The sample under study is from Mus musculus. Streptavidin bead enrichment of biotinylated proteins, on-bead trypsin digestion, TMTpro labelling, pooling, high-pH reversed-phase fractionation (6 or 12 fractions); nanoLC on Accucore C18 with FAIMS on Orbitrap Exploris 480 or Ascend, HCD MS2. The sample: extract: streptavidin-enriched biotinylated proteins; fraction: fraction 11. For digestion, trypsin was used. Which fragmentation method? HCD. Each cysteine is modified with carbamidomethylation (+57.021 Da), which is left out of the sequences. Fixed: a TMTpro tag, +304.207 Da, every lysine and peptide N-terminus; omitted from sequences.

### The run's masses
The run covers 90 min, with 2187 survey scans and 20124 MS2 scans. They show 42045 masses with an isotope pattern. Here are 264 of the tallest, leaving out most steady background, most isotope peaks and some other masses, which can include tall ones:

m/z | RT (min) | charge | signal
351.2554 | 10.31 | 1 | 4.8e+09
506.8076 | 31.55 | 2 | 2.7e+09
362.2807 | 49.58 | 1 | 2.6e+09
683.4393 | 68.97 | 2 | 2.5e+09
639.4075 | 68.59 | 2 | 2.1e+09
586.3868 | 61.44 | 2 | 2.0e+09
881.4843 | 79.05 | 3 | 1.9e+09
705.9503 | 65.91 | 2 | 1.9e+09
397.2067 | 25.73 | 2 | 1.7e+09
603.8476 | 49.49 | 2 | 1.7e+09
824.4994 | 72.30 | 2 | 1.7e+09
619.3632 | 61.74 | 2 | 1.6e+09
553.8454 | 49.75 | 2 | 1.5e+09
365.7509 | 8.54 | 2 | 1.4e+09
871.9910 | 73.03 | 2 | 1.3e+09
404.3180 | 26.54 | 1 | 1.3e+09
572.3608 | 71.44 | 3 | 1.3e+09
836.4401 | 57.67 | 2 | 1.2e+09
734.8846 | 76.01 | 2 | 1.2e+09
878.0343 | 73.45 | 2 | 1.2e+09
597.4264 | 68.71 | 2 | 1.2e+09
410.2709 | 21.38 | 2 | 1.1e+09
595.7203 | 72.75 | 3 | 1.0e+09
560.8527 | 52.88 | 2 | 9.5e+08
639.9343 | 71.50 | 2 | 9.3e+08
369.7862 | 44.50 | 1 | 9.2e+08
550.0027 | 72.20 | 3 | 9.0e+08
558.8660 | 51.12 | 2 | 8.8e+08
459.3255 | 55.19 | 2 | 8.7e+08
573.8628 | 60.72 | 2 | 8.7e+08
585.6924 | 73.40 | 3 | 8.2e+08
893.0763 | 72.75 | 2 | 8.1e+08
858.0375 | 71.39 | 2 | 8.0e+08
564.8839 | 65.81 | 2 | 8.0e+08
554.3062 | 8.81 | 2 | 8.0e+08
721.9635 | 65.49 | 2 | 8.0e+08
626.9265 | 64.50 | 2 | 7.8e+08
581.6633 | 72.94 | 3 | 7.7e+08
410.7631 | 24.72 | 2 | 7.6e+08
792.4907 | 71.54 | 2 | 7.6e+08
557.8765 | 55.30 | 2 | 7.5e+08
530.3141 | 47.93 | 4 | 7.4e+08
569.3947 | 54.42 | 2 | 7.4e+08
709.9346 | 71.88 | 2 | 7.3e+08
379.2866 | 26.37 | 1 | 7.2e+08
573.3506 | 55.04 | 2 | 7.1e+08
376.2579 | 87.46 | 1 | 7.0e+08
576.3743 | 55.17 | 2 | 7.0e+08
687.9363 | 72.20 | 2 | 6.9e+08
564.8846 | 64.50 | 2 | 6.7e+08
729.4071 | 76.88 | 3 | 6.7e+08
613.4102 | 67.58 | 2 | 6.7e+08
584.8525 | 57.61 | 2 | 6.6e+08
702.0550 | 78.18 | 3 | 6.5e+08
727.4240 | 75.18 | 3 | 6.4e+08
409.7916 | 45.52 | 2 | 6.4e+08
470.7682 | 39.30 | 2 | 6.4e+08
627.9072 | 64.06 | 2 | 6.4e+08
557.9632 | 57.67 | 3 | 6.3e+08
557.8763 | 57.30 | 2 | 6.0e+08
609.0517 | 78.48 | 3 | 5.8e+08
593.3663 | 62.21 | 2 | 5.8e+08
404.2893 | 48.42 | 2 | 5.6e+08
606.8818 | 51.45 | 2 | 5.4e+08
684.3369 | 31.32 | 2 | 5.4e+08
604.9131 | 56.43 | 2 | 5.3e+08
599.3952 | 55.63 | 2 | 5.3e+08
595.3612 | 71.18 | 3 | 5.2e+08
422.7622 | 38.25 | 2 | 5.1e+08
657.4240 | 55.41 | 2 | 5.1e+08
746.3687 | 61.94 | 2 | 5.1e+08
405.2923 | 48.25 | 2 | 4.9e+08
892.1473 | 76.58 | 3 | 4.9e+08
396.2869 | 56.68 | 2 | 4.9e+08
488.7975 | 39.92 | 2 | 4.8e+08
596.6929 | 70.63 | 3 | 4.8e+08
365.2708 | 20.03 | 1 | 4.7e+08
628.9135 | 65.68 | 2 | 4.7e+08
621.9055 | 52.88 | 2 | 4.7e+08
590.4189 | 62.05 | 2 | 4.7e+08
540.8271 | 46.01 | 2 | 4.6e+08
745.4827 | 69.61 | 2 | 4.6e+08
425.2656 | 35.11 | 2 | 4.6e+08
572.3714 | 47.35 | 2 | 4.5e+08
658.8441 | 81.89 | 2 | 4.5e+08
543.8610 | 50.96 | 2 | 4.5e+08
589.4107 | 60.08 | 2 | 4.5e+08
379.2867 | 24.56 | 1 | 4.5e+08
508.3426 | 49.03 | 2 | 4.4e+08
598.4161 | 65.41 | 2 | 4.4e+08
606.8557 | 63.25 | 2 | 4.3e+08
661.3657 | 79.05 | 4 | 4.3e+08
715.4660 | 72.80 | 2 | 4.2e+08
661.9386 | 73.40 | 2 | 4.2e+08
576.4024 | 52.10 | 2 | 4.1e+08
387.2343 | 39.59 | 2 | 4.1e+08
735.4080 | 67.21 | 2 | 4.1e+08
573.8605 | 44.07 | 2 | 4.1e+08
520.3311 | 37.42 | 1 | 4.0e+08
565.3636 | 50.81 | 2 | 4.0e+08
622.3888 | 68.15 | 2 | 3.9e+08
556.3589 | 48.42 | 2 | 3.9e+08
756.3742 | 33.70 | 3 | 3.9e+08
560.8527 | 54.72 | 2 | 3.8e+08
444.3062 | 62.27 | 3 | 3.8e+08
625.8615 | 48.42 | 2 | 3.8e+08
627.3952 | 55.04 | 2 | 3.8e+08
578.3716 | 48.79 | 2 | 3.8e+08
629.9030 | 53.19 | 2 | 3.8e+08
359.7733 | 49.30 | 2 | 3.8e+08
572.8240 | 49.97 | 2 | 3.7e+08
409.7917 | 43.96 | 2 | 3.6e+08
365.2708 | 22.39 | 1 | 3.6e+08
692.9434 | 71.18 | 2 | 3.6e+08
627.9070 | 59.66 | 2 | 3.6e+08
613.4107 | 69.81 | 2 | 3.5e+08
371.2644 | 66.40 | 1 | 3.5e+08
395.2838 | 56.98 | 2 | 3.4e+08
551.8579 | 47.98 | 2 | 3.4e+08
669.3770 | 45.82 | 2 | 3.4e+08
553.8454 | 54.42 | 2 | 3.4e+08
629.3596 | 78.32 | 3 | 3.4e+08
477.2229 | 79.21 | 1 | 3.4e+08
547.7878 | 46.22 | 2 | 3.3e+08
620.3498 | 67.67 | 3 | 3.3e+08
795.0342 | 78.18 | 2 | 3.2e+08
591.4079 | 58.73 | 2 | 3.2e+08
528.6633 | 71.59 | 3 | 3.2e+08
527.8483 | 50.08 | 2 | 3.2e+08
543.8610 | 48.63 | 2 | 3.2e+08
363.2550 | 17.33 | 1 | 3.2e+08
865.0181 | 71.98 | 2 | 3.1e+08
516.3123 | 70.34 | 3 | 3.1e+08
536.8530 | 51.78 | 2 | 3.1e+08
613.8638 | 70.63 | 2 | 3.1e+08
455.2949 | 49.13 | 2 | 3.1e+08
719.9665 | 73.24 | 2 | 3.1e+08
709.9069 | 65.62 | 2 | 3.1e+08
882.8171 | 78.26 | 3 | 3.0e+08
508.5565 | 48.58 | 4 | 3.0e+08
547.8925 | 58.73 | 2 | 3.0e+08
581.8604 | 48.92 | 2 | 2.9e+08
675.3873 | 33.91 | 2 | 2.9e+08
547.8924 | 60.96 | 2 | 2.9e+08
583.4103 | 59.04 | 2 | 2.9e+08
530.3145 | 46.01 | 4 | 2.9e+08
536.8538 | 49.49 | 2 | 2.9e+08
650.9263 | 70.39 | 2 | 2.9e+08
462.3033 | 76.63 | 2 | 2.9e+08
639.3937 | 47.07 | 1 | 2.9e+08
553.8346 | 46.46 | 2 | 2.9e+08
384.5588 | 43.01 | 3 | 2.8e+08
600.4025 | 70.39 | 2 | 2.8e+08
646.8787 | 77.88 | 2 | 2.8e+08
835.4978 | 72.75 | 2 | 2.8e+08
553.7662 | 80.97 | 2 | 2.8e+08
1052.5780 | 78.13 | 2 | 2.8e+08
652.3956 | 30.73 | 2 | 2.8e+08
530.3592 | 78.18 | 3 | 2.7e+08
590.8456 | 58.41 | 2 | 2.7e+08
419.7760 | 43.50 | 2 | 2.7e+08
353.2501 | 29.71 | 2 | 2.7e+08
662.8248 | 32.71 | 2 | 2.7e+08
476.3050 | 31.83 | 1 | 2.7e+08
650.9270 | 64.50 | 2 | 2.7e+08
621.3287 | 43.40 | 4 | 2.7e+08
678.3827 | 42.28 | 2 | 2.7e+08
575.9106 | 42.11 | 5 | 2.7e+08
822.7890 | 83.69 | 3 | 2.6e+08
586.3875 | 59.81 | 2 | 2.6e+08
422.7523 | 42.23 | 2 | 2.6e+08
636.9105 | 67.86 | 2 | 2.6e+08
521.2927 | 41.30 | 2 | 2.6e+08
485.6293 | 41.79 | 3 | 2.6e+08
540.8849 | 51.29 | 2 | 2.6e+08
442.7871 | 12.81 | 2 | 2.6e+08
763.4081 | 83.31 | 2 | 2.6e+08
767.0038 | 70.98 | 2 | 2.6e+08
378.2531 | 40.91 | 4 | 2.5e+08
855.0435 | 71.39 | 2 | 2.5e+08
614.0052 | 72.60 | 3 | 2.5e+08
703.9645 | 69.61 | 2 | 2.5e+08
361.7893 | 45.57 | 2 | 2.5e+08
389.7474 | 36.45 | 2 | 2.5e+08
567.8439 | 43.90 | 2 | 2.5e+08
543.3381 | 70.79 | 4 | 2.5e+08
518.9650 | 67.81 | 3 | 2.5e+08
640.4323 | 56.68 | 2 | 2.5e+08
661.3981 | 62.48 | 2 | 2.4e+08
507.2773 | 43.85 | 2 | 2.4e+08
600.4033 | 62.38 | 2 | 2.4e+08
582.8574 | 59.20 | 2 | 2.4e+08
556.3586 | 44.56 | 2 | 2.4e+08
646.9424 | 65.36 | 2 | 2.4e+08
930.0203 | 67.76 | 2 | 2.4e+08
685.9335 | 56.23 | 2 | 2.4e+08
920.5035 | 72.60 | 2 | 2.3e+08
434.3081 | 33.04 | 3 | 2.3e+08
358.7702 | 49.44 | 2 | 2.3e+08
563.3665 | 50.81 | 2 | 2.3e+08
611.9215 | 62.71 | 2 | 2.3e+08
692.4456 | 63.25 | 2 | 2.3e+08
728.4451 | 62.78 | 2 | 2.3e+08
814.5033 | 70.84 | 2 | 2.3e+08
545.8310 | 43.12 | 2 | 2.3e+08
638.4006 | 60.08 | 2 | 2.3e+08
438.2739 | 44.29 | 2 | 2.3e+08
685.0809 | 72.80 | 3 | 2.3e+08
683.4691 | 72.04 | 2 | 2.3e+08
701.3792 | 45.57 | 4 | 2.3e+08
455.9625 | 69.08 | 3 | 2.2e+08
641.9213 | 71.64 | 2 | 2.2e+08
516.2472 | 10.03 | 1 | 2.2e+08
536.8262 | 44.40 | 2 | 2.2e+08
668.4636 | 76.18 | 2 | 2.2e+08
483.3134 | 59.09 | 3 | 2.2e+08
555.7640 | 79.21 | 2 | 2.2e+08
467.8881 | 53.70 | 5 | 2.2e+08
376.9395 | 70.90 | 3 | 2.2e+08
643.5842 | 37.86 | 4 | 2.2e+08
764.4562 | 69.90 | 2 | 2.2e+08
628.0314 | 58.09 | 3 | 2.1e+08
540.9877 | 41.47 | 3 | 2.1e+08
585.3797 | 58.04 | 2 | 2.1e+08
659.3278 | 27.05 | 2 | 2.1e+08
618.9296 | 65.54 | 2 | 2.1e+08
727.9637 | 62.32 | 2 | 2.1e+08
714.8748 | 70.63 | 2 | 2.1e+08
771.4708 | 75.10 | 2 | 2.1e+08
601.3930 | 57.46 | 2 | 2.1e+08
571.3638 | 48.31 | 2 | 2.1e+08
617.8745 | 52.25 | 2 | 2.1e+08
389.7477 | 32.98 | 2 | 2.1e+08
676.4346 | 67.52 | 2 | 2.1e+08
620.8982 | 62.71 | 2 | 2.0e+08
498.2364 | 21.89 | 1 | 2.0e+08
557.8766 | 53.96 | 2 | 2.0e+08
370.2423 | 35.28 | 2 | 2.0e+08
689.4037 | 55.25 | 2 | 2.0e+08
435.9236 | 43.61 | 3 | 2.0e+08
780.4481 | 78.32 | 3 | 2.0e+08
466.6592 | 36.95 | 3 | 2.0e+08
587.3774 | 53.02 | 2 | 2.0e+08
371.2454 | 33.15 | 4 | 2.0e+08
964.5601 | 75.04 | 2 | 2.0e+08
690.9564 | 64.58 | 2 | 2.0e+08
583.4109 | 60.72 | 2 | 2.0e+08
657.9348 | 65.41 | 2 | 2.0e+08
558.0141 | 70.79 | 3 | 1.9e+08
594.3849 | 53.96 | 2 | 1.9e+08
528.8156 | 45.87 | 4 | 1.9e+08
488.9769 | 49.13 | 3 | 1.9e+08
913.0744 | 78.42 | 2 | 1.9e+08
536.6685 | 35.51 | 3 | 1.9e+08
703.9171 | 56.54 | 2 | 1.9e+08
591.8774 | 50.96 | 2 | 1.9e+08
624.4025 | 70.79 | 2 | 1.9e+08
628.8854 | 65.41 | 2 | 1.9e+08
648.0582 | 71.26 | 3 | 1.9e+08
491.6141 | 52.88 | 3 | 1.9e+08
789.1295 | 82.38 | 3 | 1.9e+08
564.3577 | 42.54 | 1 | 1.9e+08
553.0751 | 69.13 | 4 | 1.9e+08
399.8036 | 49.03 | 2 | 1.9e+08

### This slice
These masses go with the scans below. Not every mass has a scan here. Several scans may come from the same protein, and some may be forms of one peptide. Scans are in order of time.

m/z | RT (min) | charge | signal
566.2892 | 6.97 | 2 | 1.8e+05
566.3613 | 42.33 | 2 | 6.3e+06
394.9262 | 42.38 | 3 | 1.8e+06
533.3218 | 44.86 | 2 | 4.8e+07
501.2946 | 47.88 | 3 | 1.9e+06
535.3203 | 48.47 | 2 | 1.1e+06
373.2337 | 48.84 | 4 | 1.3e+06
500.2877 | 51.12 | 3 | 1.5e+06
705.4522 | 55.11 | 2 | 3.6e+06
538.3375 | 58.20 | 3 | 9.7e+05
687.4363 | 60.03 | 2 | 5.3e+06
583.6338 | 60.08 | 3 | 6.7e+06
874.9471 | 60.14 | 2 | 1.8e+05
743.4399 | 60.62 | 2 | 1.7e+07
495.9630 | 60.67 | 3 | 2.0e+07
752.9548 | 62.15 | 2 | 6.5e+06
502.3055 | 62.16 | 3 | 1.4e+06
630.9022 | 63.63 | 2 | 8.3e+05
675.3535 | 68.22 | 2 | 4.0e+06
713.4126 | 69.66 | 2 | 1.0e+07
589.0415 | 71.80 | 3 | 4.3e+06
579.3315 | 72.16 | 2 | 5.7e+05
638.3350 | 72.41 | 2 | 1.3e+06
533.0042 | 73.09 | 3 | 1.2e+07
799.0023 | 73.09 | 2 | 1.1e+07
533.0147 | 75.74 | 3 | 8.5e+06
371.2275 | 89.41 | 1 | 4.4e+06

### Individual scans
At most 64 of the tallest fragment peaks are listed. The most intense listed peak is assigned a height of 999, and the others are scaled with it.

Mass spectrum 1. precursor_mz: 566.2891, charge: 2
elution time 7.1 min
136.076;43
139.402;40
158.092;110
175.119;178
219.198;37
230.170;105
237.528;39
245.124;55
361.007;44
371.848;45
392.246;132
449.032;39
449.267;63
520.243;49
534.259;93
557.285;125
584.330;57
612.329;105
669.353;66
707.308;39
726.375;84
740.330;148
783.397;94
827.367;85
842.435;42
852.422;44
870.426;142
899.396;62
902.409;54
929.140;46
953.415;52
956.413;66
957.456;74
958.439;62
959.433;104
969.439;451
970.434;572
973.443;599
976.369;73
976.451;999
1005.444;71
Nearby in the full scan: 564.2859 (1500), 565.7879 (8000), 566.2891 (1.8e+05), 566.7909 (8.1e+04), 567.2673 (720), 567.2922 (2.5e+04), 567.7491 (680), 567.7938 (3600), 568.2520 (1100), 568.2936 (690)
Ion assignments: Imm-Y = 136.076, y1-NH3 = 158.092, y1 = 175.119, y2-NH3 = 245.124, b1 = 392.246, b2 = 449.267, y6 = 520.243, prec-H2O²⁺ = 557.285, a3 = 584.330, b3 = 612.329, b4 = 669.353, b5 = 726.375, y8 = 740.330, b6 = 783.397, a7 = 842.435, b7-H2O = 852.422, b7 = 870.426, b8 = 957.456
ID: SGYGGGSSR
Match confidence: 0.99

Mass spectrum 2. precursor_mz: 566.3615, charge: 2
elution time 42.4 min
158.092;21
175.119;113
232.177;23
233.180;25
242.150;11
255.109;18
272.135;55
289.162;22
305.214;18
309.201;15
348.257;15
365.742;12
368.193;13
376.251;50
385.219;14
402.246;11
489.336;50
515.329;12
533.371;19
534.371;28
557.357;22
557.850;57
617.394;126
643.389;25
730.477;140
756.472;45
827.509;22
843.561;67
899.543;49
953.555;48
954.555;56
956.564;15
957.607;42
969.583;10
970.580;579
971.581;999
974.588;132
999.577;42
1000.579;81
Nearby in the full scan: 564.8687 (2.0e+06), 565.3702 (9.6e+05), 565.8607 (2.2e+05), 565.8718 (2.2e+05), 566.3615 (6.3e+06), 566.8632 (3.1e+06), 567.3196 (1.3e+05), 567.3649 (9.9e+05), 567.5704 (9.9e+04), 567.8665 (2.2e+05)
Ion assignments: y1-NH3 = 158.092, y1 = 175.119, y2-NH3 = 272.135, y2 = 289.162, cleaved tag = 305.214, a1 = 348.257, b1 = 376.251, y3-NH3 = 385.219, y3 = 402.246, b2 = 489.336, y4 = 515.329, prec-H2O²⁺ = 557.357, prec-NH3²⁺ = 557.850, b3 = 617.394, y5 = 643.389, b4 = 730.477, y6 = 756.472, b5 = 843.561, b6 = 957.607
ID: AIQIINR
Match confidence: 0.99

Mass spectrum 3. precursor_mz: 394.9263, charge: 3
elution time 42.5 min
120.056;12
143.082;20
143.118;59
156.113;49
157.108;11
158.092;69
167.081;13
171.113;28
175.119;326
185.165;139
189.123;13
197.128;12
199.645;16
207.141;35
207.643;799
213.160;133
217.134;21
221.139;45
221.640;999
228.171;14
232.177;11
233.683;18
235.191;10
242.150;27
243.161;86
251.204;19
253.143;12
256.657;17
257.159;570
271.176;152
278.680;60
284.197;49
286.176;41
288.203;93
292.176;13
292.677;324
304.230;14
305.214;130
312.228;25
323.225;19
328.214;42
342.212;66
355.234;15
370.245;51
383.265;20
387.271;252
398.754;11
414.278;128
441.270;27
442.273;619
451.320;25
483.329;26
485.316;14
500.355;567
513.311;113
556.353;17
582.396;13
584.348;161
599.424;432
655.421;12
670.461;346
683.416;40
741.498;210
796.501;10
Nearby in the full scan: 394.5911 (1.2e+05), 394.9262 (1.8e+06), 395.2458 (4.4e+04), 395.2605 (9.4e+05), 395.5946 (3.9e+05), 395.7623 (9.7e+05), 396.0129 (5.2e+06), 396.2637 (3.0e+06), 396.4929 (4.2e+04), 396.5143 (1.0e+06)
Ion assignments: internal AA = 143.082, internal AV-CO = 143.118, y1-H2O = 157.108, y1-NH3 = 158.092, internal AV = 171.113, y1 = 175.119, internal VL-CO = 185.165, internal VL = 213.160, b1²⁺ = 221.640, internal AAV = 242.150, b2²⁺ = 257.159, y2-NH3 = 271.176, internal AVL = 284.197, y2 = 288.203, b3²⁺ = 292.677, cleaved tag = 305.214, internal VLV = 312.228, b4²⁺ = 342.212, internal AAVL = 355.234, y3-NH3 = 370.245, internal AVLV = 383.265, y3 = 387.271, b5²⁺ = 398.754, a1 = 414.278, b1 = 442.273, y4-NH3 = 483.329, a2 = 485.316, y4 = 500.355, b2 = 513.311, a3 = 556.353, y5-NH3 = 582.396, b3 = 584.348, y5 = 599.424, a4 = 655.421, y6 = 670.461, b4 = 683.416, y7 = 741.498, b5 = 796.501
ID: HAAVLVLR
Match confidence: 0.99

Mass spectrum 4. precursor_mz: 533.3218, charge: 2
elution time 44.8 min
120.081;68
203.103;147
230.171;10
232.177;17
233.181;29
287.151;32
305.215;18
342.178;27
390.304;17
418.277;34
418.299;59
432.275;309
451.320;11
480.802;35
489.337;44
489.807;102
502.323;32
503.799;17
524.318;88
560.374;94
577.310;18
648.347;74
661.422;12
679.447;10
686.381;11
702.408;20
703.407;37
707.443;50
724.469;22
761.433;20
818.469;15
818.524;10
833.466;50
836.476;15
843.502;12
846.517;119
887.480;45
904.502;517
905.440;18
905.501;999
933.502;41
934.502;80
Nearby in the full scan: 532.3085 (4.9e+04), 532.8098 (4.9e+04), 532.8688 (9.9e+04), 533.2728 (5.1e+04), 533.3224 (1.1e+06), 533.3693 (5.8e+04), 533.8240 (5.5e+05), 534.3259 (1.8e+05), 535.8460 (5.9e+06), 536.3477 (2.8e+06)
Ion assignments: Imm-F = 120.081, y2 = 203.103, cleaved tag = 305.215, y3-NH3 = 342.178, a1 = 390.304, b1 = 418.299, b5²⁺ = 432.275, b6²⁺ = 480.802, b2 = 489.337, prec-H2O²⁺ = 524.318, b3 = 560.374, y5 = 577.310, y6 = 648.347, a4 = 679.447, b4 = 707.443, b5-NH3 = 846.517
ID: LAAFRPS
Match confidence: 0.99

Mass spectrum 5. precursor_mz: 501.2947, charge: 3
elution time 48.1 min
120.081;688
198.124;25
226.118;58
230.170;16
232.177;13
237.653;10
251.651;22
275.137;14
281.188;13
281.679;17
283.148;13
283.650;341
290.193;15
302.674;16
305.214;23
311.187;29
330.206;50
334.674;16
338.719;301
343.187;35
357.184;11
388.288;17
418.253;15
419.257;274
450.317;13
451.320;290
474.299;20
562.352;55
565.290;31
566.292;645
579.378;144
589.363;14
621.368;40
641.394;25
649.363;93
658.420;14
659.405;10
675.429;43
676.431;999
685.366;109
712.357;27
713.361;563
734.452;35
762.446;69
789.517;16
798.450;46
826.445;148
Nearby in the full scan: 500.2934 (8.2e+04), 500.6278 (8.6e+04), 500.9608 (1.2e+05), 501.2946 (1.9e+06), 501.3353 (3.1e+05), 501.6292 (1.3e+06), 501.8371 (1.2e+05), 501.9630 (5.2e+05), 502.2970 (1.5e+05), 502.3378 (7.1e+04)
Ion assignments: Imm-F = 120.081, internal PQ-CO = 198.124, internal PQ = 226.118, y2-NH3²⁺ = 281.679, y2²⁺ = 290.193, cleaved tag = 305.214, y3-NH3²⁺ = 330.206, y3²⁺ = 338.719, b1 = 419.257, y1 = 451.320, y2-NH3 = 562.352, b2 = 566.292, y2 = 579.378, b3-CH4SO = 649.363, y3-H2O = 658.420, y3-NH3 = 659.405, y3 = 676.431, a3 = 685.366, b3 = 713.361, b4-CH4SO = 762.446, y4 = 789.517, a4 = 798.450, b4 = 826.445
ID: NM(+15.99)FLPQK
Match confidence: 0.99

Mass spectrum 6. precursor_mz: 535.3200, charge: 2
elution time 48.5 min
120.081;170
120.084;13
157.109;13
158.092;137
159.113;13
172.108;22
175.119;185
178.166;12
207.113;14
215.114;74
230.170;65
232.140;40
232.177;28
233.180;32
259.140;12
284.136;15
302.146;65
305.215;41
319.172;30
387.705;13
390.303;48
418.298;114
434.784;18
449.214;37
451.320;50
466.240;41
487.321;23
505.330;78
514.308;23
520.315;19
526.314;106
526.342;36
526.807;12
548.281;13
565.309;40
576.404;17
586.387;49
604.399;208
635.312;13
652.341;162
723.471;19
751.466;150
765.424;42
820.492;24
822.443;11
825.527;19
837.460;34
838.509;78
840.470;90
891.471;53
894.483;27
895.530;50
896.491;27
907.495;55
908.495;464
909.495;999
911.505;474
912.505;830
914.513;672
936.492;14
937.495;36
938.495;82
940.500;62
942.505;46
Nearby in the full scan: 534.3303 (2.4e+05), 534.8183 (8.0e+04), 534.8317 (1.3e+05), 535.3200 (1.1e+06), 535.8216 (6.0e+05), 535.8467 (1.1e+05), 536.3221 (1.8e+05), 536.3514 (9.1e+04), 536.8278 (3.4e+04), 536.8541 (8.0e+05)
Ion assignments: Imm-F = 120.081, y1-H2O = 157.109, y1-NH3 = 158.092, y1 = 175.119, y2-NH3 = 215.114, y2 = 232.140, y3-NH3 = 302.146, cleaved tag = 305.215, y3 = 319.172, a1 = 390.303, b1 = 418.298, y4-NH3 = 449.214, y4 = 466.240, b2-H2O = 487.321, b2 = 505.330, prec-H2O²⁺ = 526.314, prec-NH3²⁺ = 526.807, y5-NH3 = 548.281, y5 = 565.309, a3 = 576.404, b3-H2O = 586.387, b3 = 604.399, y6-NH3 = 635.312, y6 = 652.341, a4 = 723.471, b4 = 751.466, b5-H2O = 820.492
ID: LSVFSGR
Match confidence: 0.99

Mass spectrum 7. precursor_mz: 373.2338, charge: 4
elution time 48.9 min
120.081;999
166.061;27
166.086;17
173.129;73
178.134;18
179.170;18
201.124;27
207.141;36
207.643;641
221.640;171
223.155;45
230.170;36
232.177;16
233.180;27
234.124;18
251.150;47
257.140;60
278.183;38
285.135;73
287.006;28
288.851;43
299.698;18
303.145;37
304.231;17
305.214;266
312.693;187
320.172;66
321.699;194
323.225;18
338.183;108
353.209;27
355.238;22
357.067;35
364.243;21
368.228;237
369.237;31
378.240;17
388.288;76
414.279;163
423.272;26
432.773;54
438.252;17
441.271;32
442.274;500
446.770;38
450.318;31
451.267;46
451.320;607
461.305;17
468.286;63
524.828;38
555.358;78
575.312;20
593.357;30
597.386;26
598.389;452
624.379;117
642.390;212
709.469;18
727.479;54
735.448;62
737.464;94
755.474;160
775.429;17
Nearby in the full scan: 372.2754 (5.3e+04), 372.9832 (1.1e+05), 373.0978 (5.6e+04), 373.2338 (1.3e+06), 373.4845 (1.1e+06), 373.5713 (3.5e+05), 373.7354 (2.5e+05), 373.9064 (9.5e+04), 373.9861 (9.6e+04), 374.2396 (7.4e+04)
Ion assignments: Imm-F = 120.081, internal IS-CO = 173.129, internal IS = 201.124, b1²⁺ = 221.640, internal IH-CO = 223.155, internal IH = 251.150, internal HF-CO = 257.140, b2²⁺ = 278.183, internal HF = 285.135, y2²⁺ = 299.698, cleaved tag = 305.214, b3-H2O²⁺ = 312.693, internal SIH-H2O = 320.172, b3²⁺ = 321.699, internal SIH = 338.183, y3²⁺ = 368.228, b4-H2O²⁺ = 369.237, b4²⁺ = 378.240, a1 = 414.279, b1 = 442.274, b5²⁺ = 446.770, internal ISIH = 451.267, y1 = 451.320, y5²⁺ = 468.286, y6²⁺ = 524.828, b2 = 555.358, y2 = 598.389, b3-H2O = 624.379, b3 = 642.390, a4 = 727.479, y3 = 735.448, b4-H2O = 737.464, b4 = 755.474
ID: HISIHFK
Match confidence: 0.99

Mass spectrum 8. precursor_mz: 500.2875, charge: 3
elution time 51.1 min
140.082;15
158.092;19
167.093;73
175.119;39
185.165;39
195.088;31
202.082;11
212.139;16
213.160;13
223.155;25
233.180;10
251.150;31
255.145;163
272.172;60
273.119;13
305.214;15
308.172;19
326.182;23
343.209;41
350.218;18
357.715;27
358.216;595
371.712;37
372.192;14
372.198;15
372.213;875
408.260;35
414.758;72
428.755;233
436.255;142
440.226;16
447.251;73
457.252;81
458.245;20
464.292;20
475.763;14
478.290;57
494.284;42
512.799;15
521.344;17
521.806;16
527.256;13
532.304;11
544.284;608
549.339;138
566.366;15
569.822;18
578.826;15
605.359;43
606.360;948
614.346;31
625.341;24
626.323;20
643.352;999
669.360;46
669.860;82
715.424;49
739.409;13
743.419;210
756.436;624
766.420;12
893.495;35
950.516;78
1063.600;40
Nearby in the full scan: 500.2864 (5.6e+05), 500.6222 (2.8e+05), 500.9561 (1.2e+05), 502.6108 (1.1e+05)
Ion assignments: y1-NH3 = 158.092, internal GH-CO = 167.093, y1 = 175.119, internal LV-CO = 185.165, internal GH = 195.088, internal SN = 202.082, internal LV = 213.160, internal HL-CO = 223.155, internal HL = 251.150, y2-NH3 = 255.145, y2 = 272.172, internal SNA = 273.119, cleaved tag = 305.214, internal LGH = 308.172, y3-NH3 = 326.182, y3 = 343.209, internal HLV = 350.218, b4²⁺ = 372.213, a1 = 408.260, b5²⁺ = 428.755, b1 = 436.255, y4-NH3 = 440.226, y8²⁺ = 447.251, y4 = 457.252, y9²⁺ = 475.763, b6²⁺ = 478.290, prec-H2O³⁺ = 494.284, b7-H2O²⁺ = 512.799, a2 = 521.344, b7²⁺ = 521.806, y5-NH3 = 527.256, y10²⁺ = 532.304, y5 = 544.284, b2 = 549.339, b8-H2O²⁺ = 569.822, b8²⁺ = 578.826, b3 = 606.360, b9²⁺ = 614.346, y6-H2O = 625.341, y6-NH3 = 626.323, y6 = 643.352, a4 = 715.424, y7-NH3 = 739.409, b4 = 743.419, y7 = 756.436, y8 = 893.495, y9 = 950.516, y10 = 1063.600
ID: MLGHLVSNAPR
Match confidence: 0.99

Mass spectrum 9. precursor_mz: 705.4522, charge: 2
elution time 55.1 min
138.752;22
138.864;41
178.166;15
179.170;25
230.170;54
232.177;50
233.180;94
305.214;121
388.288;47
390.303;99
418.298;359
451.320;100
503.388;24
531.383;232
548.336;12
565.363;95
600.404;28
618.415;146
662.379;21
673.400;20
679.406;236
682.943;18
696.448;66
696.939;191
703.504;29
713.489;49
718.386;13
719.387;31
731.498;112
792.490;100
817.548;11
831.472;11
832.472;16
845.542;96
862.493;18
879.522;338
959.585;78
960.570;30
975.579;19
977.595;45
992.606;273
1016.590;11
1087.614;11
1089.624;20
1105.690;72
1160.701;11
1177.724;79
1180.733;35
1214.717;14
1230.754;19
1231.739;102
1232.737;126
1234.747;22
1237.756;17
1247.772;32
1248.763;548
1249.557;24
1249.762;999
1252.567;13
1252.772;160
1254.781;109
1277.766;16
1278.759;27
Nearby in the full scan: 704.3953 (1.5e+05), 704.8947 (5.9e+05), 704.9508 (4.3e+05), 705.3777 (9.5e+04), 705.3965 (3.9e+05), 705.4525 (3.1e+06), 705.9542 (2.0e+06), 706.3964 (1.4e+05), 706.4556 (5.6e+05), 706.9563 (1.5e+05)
Ion assignments: cleaved tag = 305.214, a1 = 390.303, b1 = 418.298, y1 = 451.320, a2 = 503.388, b2 = 531.383, y2-NH3 = 548.336, y2 = 565.363, b3-H2O = 600.404, b3 = 618.415, y3-NH3 = 662.379, y3 = 679.406, prec-H2O²⁺ = 696.448, prec-NH3²⁺ = 696.939, a4 = 703.504, b4-H2O = 713.489, b4 = 731.498, y4 = 792.490, a5 = 817.548, b5 = 845.542, y5-NH3 = 862.493, y5 = 879.522, b6 = 959.585, y6-NH3 = 975.579, y6 = 992.606
ID: LISINNK
Match confidence: 0.95

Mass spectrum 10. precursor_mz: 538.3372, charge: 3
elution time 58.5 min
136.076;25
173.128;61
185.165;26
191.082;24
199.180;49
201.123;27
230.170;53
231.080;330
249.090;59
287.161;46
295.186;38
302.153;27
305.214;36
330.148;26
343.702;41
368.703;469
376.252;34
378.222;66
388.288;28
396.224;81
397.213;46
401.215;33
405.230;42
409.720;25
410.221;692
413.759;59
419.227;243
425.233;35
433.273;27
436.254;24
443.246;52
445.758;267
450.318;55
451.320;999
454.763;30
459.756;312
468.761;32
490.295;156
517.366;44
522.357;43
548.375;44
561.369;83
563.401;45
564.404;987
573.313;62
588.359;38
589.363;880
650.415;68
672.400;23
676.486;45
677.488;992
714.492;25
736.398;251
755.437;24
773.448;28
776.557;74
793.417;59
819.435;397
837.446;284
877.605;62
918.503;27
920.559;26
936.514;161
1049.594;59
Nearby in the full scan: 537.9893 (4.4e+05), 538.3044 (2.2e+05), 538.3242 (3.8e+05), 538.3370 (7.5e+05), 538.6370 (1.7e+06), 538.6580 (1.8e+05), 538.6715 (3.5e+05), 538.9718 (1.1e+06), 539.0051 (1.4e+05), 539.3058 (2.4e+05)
Ion assignments: internal TV-CO = 173.128, internal TV = 201.123, internal M(+15.99)T-H2O = 231.080, internal M(+15.99)T = 249.090, cleaved tag = 305.214, b1 = 376.252, b2 = 433.273, y1 = 451.320, b3 = 490.295, a4 = 561.369, y2 = 564.404, b4 = 589.363, b5-CH4SO = 672.400, y3 = 677.488, b5 = 736.398, b6-CH4SO = 773.448, y4 = 776.557, b6-H2O = 819.435, b6 = 837.446, y5 = 877.605, b7-H2O = 918.503, b7 = 936.514, b8 = 1049.594
ID: AGGVM(+15.99)TVLIK
Match confidence: 0.99

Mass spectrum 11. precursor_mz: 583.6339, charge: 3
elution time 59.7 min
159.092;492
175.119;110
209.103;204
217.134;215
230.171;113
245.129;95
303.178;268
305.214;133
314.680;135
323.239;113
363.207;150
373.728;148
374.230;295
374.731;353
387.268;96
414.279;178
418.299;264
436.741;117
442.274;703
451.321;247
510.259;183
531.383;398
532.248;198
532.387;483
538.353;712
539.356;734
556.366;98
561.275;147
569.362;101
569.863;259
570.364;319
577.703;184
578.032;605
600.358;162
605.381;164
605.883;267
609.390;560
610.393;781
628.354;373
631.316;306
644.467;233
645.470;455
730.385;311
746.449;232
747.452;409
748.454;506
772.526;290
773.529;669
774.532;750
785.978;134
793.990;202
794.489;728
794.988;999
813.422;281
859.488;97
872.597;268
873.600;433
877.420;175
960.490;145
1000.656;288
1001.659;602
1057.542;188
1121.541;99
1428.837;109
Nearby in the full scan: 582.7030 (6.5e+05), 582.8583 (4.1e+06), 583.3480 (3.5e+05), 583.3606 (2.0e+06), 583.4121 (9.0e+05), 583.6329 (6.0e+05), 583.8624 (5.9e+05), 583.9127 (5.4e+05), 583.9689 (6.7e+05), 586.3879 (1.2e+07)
Ion assignments: Imm-W = 159.092, y1 = 175.119, y3 = 303.178, cleaved tag = 305.214, b2²⁺ = 314.680, b3²⁺ = 363.207, a1 = 414.279, b4²⁺ = 436.741, b1 = 442.274, b5²⁺ = 510.259, y5 = 532.248, y10²⁺ = 561.275, a2 = 600.358, b2 = 628.354, y6 = 631.316, y7 = 730.385, y8-CH4SO = 813.422, y8 = 877.420, y9-CH4SO = 960.490, y10-CH4SO = 1057.542, y10 = 1121.541
ID: HWPFM(+15.99)VVNDAGR
Match confidence: 0.99

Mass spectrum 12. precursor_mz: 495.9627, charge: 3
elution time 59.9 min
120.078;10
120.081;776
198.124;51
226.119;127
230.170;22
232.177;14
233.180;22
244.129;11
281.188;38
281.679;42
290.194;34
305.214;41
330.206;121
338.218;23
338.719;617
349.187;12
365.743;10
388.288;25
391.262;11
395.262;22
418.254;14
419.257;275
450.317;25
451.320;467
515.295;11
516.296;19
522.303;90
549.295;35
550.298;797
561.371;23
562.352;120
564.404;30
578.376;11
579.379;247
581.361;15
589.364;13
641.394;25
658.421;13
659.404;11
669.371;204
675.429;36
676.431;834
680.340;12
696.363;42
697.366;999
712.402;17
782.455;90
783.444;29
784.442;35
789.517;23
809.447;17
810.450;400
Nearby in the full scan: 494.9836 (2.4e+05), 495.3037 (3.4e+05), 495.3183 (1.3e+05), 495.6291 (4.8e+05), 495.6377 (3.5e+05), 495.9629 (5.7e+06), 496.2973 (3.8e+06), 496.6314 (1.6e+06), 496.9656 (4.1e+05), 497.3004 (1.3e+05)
Compared with scan 5, this peptide measures about 16.00 Da lighter. Shared peaks include scan 5's b1, y1, y2, y2²⁺, y3, y3²⁺ and y4. Moved by the same mass: that scan's b2 to 550.298, b3 to 697.366, b4 to 810.450.
Ion assignments: Imm-F = 120.081, internal PQ-CO = 198.124, internal PQ = 226.119, y2-NH3²⁺ = 281.679, y2²⁺ = 290.194, cleaved tag = 305.214, y3-NH3²⁺ = 330.206, y3²⁺ = 338.719, a1 = 391.262, y4²⁺ = 395.262, b1 = 419.257, y1 = 451.320, a2 = 522.303, b2 = 550.298, y2-H2O = 561.371, y2-NH3 = 562.352, y2 = 579.379, y3-H2O = 658.421, y3-NH3 = 659.404, a3 = 669.371, y3 = 676.431, b3-NH3 = 680.340, b3 = 697.366, a4 = 782.455, y4 = 789.517, b4 = 810.450
ID: NMFLPQK
Match confidence: 0.99

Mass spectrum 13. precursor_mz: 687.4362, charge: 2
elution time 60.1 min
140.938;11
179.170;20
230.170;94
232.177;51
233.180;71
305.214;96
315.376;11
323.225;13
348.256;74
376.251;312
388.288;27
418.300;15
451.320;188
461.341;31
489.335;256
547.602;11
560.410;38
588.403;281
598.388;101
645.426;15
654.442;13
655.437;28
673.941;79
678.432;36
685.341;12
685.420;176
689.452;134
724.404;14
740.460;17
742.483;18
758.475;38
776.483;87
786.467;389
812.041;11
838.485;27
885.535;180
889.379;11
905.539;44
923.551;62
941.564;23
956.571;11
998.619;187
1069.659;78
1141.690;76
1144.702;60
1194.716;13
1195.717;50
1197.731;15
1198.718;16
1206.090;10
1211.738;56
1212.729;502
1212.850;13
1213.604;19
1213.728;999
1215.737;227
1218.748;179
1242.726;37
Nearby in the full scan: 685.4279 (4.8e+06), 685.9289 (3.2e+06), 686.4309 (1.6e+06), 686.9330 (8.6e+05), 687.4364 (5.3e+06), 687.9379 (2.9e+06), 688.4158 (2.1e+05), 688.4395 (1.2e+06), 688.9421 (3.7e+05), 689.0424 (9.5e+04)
Ion assignments: cleaved tag = 305.214, a1 = 348.256, b1 = 376.251, y1 = 451.320, a2 = 461.341, b2 = 489.335, a3 = 560.410, b3 = 588.403, y2 = 598.388, prec-H2O²⁺ = 678.432, y3 = 685.420, b4 = 689.452, b5-H2O = 758.475, b5 = 776.483, y4 = 786.467, y5 = 885.535, b6-H2O = 905.539, b6 = 923.551, y6 = 998.619
ID: ALVTSFK
Match confidence: 0.99

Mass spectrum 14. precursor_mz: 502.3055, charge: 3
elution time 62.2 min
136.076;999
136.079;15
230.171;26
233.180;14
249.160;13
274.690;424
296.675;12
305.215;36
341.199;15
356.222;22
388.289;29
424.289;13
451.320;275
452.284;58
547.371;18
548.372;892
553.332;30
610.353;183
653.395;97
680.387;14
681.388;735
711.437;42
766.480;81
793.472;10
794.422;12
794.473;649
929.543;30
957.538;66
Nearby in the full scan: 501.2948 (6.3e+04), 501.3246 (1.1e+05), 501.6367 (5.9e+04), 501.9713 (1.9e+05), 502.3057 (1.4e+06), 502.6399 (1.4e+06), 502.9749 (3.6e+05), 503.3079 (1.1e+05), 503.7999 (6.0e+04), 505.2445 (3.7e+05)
Ion assignments: Imm-Y = 136.076, y2²⁺ = 274.690, cleaved tag = 305.215, y3²⁺ = 356.222, a1 = 424.289, y1 = 451.320, b1 = 452.284, y2 = 548.372, b2 = 553.332, b3 = 610.353, a4 = 653.395, b4 = 681.388, y3 = 711.437, a5 = 766.480, b5 = 794.473, a6 = 929.543, b6 = 957.538
ID: FTGALYPK
Match confidence: 0.99

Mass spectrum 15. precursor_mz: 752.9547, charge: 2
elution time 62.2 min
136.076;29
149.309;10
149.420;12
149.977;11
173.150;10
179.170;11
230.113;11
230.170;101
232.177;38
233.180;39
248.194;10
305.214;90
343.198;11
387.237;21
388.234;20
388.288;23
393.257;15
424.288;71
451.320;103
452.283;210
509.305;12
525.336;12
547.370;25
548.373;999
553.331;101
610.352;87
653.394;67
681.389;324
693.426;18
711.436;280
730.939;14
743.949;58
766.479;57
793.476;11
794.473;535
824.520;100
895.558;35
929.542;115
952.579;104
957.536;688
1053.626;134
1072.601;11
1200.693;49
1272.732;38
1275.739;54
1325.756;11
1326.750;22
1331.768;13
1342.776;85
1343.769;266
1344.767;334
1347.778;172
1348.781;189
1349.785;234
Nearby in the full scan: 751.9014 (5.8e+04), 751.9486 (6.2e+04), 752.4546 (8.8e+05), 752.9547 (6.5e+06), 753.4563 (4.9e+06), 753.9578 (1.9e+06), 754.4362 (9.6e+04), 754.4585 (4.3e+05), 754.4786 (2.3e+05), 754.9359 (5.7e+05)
The same neutral mass as scan 14, at another charge and at about the same time. Shared peaks include that scan's b2, b3, b4, b5, b6, y1, y2 and y3.
Ion assignments: Imm-Y = 136.076, internal TGA = 230.113, cleaved tag = 305.214, internal TGAL = 343.198, a1 = 424.288, y1 = 451.320, b1 = 452.283, a2 = 525.336, y2 = 548.373, b2 = 553.331, b3 = 610.352, a4 = 653.394, b4 = 681.389, y3-H2O = 693.426, y3 = 711.436, prec-H2O²⁺ = 743.949, a5 = 766.479, b5 = 794.473, y4 = 824.520, y5 = 895.558, a6 = 929.542, y6 = 952.579, b6 = 957.536, y7 = 1053.626
ID: FTGALYPK
Match confidence: 0.99

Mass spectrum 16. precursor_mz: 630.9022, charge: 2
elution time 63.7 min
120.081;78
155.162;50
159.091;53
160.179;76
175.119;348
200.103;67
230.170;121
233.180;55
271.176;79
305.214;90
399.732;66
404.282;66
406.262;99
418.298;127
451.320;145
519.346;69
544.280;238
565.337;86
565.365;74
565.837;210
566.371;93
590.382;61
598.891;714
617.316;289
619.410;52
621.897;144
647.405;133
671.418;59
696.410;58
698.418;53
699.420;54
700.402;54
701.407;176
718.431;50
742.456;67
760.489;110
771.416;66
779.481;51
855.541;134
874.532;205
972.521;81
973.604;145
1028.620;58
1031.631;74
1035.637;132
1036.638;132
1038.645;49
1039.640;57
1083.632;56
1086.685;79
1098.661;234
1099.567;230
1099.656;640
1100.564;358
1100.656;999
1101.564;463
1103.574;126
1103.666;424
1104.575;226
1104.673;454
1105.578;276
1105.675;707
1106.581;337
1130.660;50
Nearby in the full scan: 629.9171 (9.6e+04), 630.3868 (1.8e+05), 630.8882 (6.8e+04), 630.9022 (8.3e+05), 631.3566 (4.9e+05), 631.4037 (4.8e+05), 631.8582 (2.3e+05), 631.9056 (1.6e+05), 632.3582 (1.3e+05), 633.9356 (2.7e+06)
Ion assignments: y1 = 175.119, y2-NH3 = 271.176, cleaved tag = 305.214, b1 = 406.262, b2 = 519.346, b3 = 590.382, a4 = 619.410, prec-H2O²⁺ = 621.897, b4 = 647.405, y6 = 671.418, y7 = 742.456, b5 = 760.489, y8 = 855.541, b6 = 874.532, b7 = 973.604, b8 = 1086.685
ID: TIAGLNVLR
Match confidence: 0.99

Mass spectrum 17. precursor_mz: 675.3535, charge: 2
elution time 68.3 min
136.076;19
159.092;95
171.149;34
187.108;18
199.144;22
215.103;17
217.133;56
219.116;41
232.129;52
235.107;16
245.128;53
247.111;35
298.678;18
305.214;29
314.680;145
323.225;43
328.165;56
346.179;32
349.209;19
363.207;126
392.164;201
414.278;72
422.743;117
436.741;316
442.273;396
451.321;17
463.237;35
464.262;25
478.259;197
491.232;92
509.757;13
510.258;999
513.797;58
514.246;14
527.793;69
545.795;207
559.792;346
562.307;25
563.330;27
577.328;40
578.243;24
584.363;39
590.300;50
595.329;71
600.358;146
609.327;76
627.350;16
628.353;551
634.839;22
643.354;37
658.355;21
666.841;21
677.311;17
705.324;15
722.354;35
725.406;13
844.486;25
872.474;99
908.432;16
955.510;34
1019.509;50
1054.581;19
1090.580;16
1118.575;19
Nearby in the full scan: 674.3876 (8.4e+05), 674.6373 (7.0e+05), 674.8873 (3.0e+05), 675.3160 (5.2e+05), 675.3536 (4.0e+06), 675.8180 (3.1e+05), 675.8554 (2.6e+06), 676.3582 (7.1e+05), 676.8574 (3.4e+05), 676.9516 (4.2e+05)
Relative to scan 11, the neutral mass is about 399.19 Da lighter. Shared peaks include that scan's b1, b2, b4²⁺ and b5²⁺. Shifted by that mass: that scan's y6 to 232.129 (y2 here), y10 to 722.354 (y6 here).
Ion assignments: Imm-W = 159.092, internal VV-CO = 171.149, internal VV = 199.144, y2-NH3 = 215.103, internal PF-CO = 217.133, internal M(+15.99)V-CO = 219.116, y2 = 232.129, internal PF = 245.128, internal M(+15.99)V = 247.111, cleaved tag = 305.214, internal M(+15.99)VV = 346.179, internal PFM(+15.99) = 392.164, a1 = 414.278, b4²⁺ = 436.741, b1 = 442.273, internal PFM(+15.99)V = 491.232, b5²⁺ = 510.258, b6²⁺ = 559.792, internal WPFM(+15.99) = 578.243, internal PFM(+15.99)VV = 590.300, a2 = 600.358, b7²⁺ = 609.327, b2 = 628.353, prec-CH4SO²⁺ = 643.354, y6-CH4SO = 658.355, prec-NH3²⁺ = 666.841, y6-NH3 = 705.324, y6 = 722.354, b3 = 725.406, b4 = 872.474, y7 = 908.432, b5-CH4SO = 955.510, b5 = 1019.509, b6-CH4SO = 1054.581, a6 = 1090.580, b6 = 1118.575
ID: HWPFM(+15.99)VVN
Match confidence: 0.99

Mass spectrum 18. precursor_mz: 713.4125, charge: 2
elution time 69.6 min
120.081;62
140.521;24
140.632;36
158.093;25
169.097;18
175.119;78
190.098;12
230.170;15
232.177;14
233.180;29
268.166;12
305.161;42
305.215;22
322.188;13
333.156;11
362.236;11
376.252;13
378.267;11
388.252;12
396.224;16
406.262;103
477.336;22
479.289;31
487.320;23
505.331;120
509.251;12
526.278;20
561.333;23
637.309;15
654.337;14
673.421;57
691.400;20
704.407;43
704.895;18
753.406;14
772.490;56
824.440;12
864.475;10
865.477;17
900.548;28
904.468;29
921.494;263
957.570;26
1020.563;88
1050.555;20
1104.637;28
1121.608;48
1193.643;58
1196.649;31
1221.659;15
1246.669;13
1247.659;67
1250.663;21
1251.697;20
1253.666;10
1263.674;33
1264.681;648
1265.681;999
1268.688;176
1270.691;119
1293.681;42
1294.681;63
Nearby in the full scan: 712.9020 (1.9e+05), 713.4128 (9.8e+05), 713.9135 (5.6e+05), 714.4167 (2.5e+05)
Ion assignments: Imm-F = 120.081, y1-NH3 = 158.093, y1 = 175.119, internal VPA = 268.166, y2-NH3 = 305.161, cleaved tag = 305.215, y2 = 322.188, internal QGF = 333.156, a1 = 378.267, internal PAVQ = 396.224, b1 = 406.262, a2 = 477.336, b2-H2O = 487.320, b2 = 505.331, y4-NH3 = 509.251, y4 = 526.278, y5-NH3 = 637.309, y5 = 654.337, b4 = 673.421, prec-H2O²⁺ = 704.407, prec-NH3²⁺ = 704.895, y6 = 753.406, b5 = 772.490, y7 = 824.440, b6 = 900.548, y8-NH3 = 904.468, y8 = 921.494, b7 = 957.570, y9 = 1020.563, b8 = 1104.637, b9 = 1251.697
ID: TVPAVQGFFR
Match confidence: 0.99

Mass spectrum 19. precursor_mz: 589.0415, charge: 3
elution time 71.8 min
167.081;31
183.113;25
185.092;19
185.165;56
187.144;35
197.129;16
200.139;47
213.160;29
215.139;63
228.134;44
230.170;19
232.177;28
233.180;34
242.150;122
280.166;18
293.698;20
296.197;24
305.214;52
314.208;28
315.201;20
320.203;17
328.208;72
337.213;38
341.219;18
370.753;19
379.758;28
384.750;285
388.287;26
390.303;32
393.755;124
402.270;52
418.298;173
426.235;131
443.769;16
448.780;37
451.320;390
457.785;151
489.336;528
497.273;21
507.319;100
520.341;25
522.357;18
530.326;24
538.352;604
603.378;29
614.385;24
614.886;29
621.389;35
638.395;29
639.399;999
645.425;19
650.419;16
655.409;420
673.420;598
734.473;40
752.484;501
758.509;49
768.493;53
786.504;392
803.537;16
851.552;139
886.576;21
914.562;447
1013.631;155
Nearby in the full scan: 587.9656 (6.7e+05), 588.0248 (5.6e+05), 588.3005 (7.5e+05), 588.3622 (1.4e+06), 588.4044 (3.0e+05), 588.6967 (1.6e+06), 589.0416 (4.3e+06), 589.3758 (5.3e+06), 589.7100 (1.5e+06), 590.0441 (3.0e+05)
Ion assignments: internal PS-H2O = 167.081, internal PS = 185.092, internal VI-CO = 185.165, internal IT-CO = 187.144, internal IT-H2O = 197.129, internal QV-CO = 200.139, internal VI = 213.160, internal IT = 215.139, internal QV = 228.134, internal LQ = 242.150, internal VIT-H2O = 296.197, cleaved tag = 305.214, internal VIT = 314.208, y3²⁺ = 320.203, internal LQV = 341.219, a1 = 390.303, b1 = 418.298, internal PSLQ = 426.235, y1 = 451.320, b2 = 489.336, y2-H2O = 520.341, y2 = 538.352, y3-H2O = 621.389, y3 = 639.399, a4 = 645.425, b4-H2O = 655.409, b4 = 673.420, y4-H2O = 734.473, y4 = 752.484, a5 = 758.509, b5-H2O = 768.493, b5 = 786.504, y5 = 851.552, b6 = 914.562, b7 = 1013.631
ID: IAPSLQVITSK
Match confidence: 0.99

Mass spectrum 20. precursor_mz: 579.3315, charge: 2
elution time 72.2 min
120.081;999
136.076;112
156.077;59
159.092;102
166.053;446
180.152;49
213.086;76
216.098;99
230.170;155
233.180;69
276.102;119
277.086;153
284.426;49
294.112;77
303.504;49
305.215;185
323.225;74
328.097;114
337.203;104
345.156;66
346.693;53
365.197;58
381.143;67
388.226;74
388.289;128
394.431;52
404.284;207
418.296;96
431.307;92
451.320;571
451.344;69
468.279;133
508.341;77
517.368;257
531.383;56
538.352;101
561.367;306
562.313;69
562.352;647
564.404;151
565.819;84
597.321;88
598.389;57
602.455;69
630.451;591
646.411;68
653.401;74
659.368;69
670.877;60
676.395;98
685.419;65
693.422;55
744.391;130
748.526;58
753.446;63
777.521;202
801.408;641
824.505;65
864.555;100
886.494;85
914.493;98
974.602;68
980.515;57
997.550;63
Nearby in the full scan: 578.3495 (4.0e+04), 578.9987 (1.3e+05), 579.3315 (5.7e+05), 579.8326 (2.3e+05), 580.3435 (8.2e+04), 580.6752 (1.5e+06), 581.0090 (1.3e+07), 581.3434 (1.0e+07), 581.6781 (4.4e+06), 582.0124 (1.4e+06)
Ion assignments: Imm-F = 120.081, y1 = 166.053, y2-H2O = 276.102, y2-NH3 = 277.086, y2 = 294.112, cleaved tag = 305.215, y3 = 381.143, b1 = 404.284, b2 = 517.368, a3 = 602.455, b3 = 630.451, b4 = 777.521, b5 = 864.555, b6-H2O = 974.602
ID: VLIFSQM(+15.99)
Match confidence: 0.50
Alternatives: VLLFSQM(+15.99) (confidence 0.50)

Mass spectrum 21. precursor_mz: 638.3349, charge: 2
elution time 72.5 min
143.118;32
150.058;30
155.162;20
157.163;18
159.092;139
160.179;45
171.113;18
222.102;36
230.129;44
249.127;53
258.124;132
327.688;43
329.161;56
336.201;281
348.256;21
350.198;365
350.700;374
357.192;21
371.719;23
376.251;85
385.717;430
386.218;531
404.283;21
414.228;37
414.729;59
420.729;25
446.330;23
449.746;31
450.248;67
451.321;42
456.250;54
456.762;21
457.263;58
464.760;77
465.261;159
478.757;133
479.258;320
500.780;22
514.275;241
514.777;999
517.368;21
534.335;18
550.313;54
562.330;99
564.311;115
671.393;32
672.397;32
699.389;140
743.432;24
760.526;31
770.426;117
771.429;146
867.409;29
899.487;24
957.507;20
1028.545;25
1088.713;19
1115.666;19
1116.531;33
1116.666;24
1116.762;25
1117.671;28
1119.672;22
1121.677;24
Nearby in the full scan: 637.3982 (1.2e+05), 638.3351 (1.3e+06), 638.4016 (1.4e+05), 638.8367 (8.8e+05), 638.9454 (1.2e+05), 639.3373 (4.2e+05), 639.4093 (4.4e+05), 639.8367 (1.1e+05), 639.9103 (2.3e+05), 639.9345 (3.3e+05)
Ion assignments: y1 = 150.058, Imm-W = 159.092, y2 = 249.127, internal AWA = 329.161, a1 = 348.256, internal WAV = 357.192, b1 = 376.251, b4²⁺ = 385.717, b5²⁺ = 478.757, b6²⁺ = 514.275, a2 = 534.335, b2 = 562.330, a3 = 671.393, b3 = 699.389, b4 = 770.426
ID: AWHAWAVM
Match confidence: 0.99

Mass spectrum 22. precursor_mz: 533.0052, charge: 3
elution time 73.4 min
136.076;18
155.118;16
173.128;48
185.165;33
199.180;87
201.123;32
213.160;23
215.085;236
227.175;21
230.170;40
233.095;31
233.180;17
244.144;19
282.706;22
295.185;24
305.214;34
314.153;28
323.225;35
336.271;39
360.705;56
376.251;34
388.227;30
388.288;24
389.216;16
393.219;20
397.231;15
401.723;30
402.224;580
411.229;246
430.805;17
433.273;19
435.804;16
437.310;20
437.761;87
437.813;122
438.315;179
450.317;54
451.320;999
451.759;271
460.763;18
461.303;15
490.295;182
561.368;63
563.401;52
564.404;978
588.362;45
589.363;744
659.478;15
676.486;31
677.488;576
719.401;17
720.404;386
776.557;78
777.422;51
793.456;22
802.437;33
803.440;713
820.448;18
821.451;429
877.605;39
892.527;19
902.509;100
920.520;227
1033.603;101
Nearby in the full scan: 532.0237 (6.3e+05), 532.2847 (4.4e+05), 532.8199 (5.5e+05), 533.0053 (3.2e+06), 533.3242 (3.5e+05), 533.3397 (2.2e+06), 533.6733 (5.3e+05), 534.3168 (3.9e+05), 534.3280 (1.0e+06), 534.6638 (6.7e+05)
Compared with scan 10, this peptide measures about 16.00 Da lighter. The peaks in common include scan 10's b2, b3, b4, y1, y2, y3, y4 and y5. Moved by the same mass: scan 10's b5 to 720.404, b6 to 821.451, b7 to 920.520, b8 to 1033.603.
Ion assignments: internal TV-CO = 173.128, internal VL-CO = 185.165, internal LI-CO = 199.180, internal TV = 201.123, internal VL = 213.160, internal MT-H2O = 215.085, internal LI = 227.175, internal MT = 233.095, y2²⁺ = 282.706, cleaved tag = 305.214, b1 = 376.251, b2 = 433.273, y1 = 451.320, b3 = 490.295, a4 = 561.368, y2 = 564.404, b4 = 589.363, y3-H2O = 659.478, y3 = 677.488, b5 = 720.404, y4 = 776.557, a6 = 793.456, b6-H2O = 803.440, b6 = 821.451, y5 = 877.605, a7 = 892.527, b7-H2O = 902.509, b7 = 920.520, b8 = 1033.603
ID: AGGVMTVLIK
Match confidence: 0.99

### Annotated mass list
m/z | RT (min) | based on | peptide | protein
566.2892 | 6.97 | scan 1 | SGYGGGSSR | KRT9 of Homo sapiens (or a close relative), a contaminant
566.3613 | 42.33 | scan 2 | AIQIINR | Mtor
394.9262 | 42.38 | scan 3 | HAAVLVLR | Mtor
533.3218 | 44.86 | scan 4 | LAAFRPS | Mtor
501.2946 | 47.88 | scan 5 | NM(+15.99)FLPQK | Cul5
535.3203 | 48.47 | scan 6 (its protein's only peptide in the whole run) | LSVFSGR | Moap1 (rests on one peptide)
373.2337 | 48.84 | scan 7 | HISIHFK | Blvra
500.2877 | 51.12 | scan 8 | MLGHLVSNAPR | Mtor
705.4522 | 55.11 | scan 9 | LISINNK | Mtor (or a close relative)
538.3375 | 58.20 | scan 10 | AGGVM(+15.99)TVLIK | Hspa8 (or a close relative)
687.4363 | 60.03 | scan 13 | ALVTSFK | Cul5
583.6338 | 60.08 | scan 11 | HWPFM(+15.99)VVNDAGR | Hspa8
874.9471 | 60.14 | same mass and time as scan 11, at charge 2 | HWPFM(+15.99)VVNDAGR | Hspa8
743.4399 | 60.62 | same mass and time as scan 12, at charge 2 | NMFLPQK | Cul5
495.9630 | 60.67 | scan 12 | NMFLPQK | Cul5
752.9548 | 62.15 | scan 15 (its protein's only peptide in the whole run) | FTGALYPK | Dpp10 (rests on one peptide)
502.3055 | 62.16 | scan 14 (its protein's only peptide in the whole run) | FTGALYPK | Dpp10 (rests on one peptide)
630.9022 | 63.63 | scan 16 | TIAGLNVLR | Hspa8
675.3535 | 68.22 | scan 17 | HWPFM(+15.99)VVN | Hspa8
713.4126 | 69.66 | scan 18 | TVPAVQGFFR | Mtor
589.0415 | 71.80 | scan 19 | IAPSLQVITSK | Mtor
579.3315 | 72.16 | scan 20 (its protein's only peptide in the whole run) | VLIFSQM(+15.99) (I or L uncertain) | Chd4 (or a close relative) (rests on one peptide)
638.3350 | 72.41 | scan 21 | AWHAWAVM | Mtor
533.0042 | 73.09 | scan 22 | AGGVMTVLIK | Hspa8 (or a close relative)
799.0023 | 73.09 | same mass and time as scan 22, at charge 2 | AGGVMTVLIK | Hspa8 (or a close relative)
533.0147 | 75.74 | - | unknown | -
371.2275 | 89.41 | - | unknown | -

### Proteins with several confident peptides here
- Scans 2, 3, 4, 8, 9, 18, 19 and 21: 8 peptides of Serine/threonine-protein kinase mTOR (Mtor, Q9JLN9). These scans cover residues 166-173, 399-405, 756-766, 1416-1422, 1789-1796, 1881-1890, 2156-2166 and 2497-2503 of its 2549 residues. 1 of the peptides could also come from a close relative.
- Scans 5, 12 and 13: 2 peptides of Cullin-5 (Cul5, Q9D5V5). These scans cover residues 268-274 and 744-750 of its 780 residues.
- Scans 10, 11, 16, 17 and 22: 4 peptides of Heat shock cognate 71 kDa protein (Hspa8, P63017). These scans cover residues 89-100, 163-171 and 406-415 of its 646 residues. 1 of the peptides could also come from a close relative.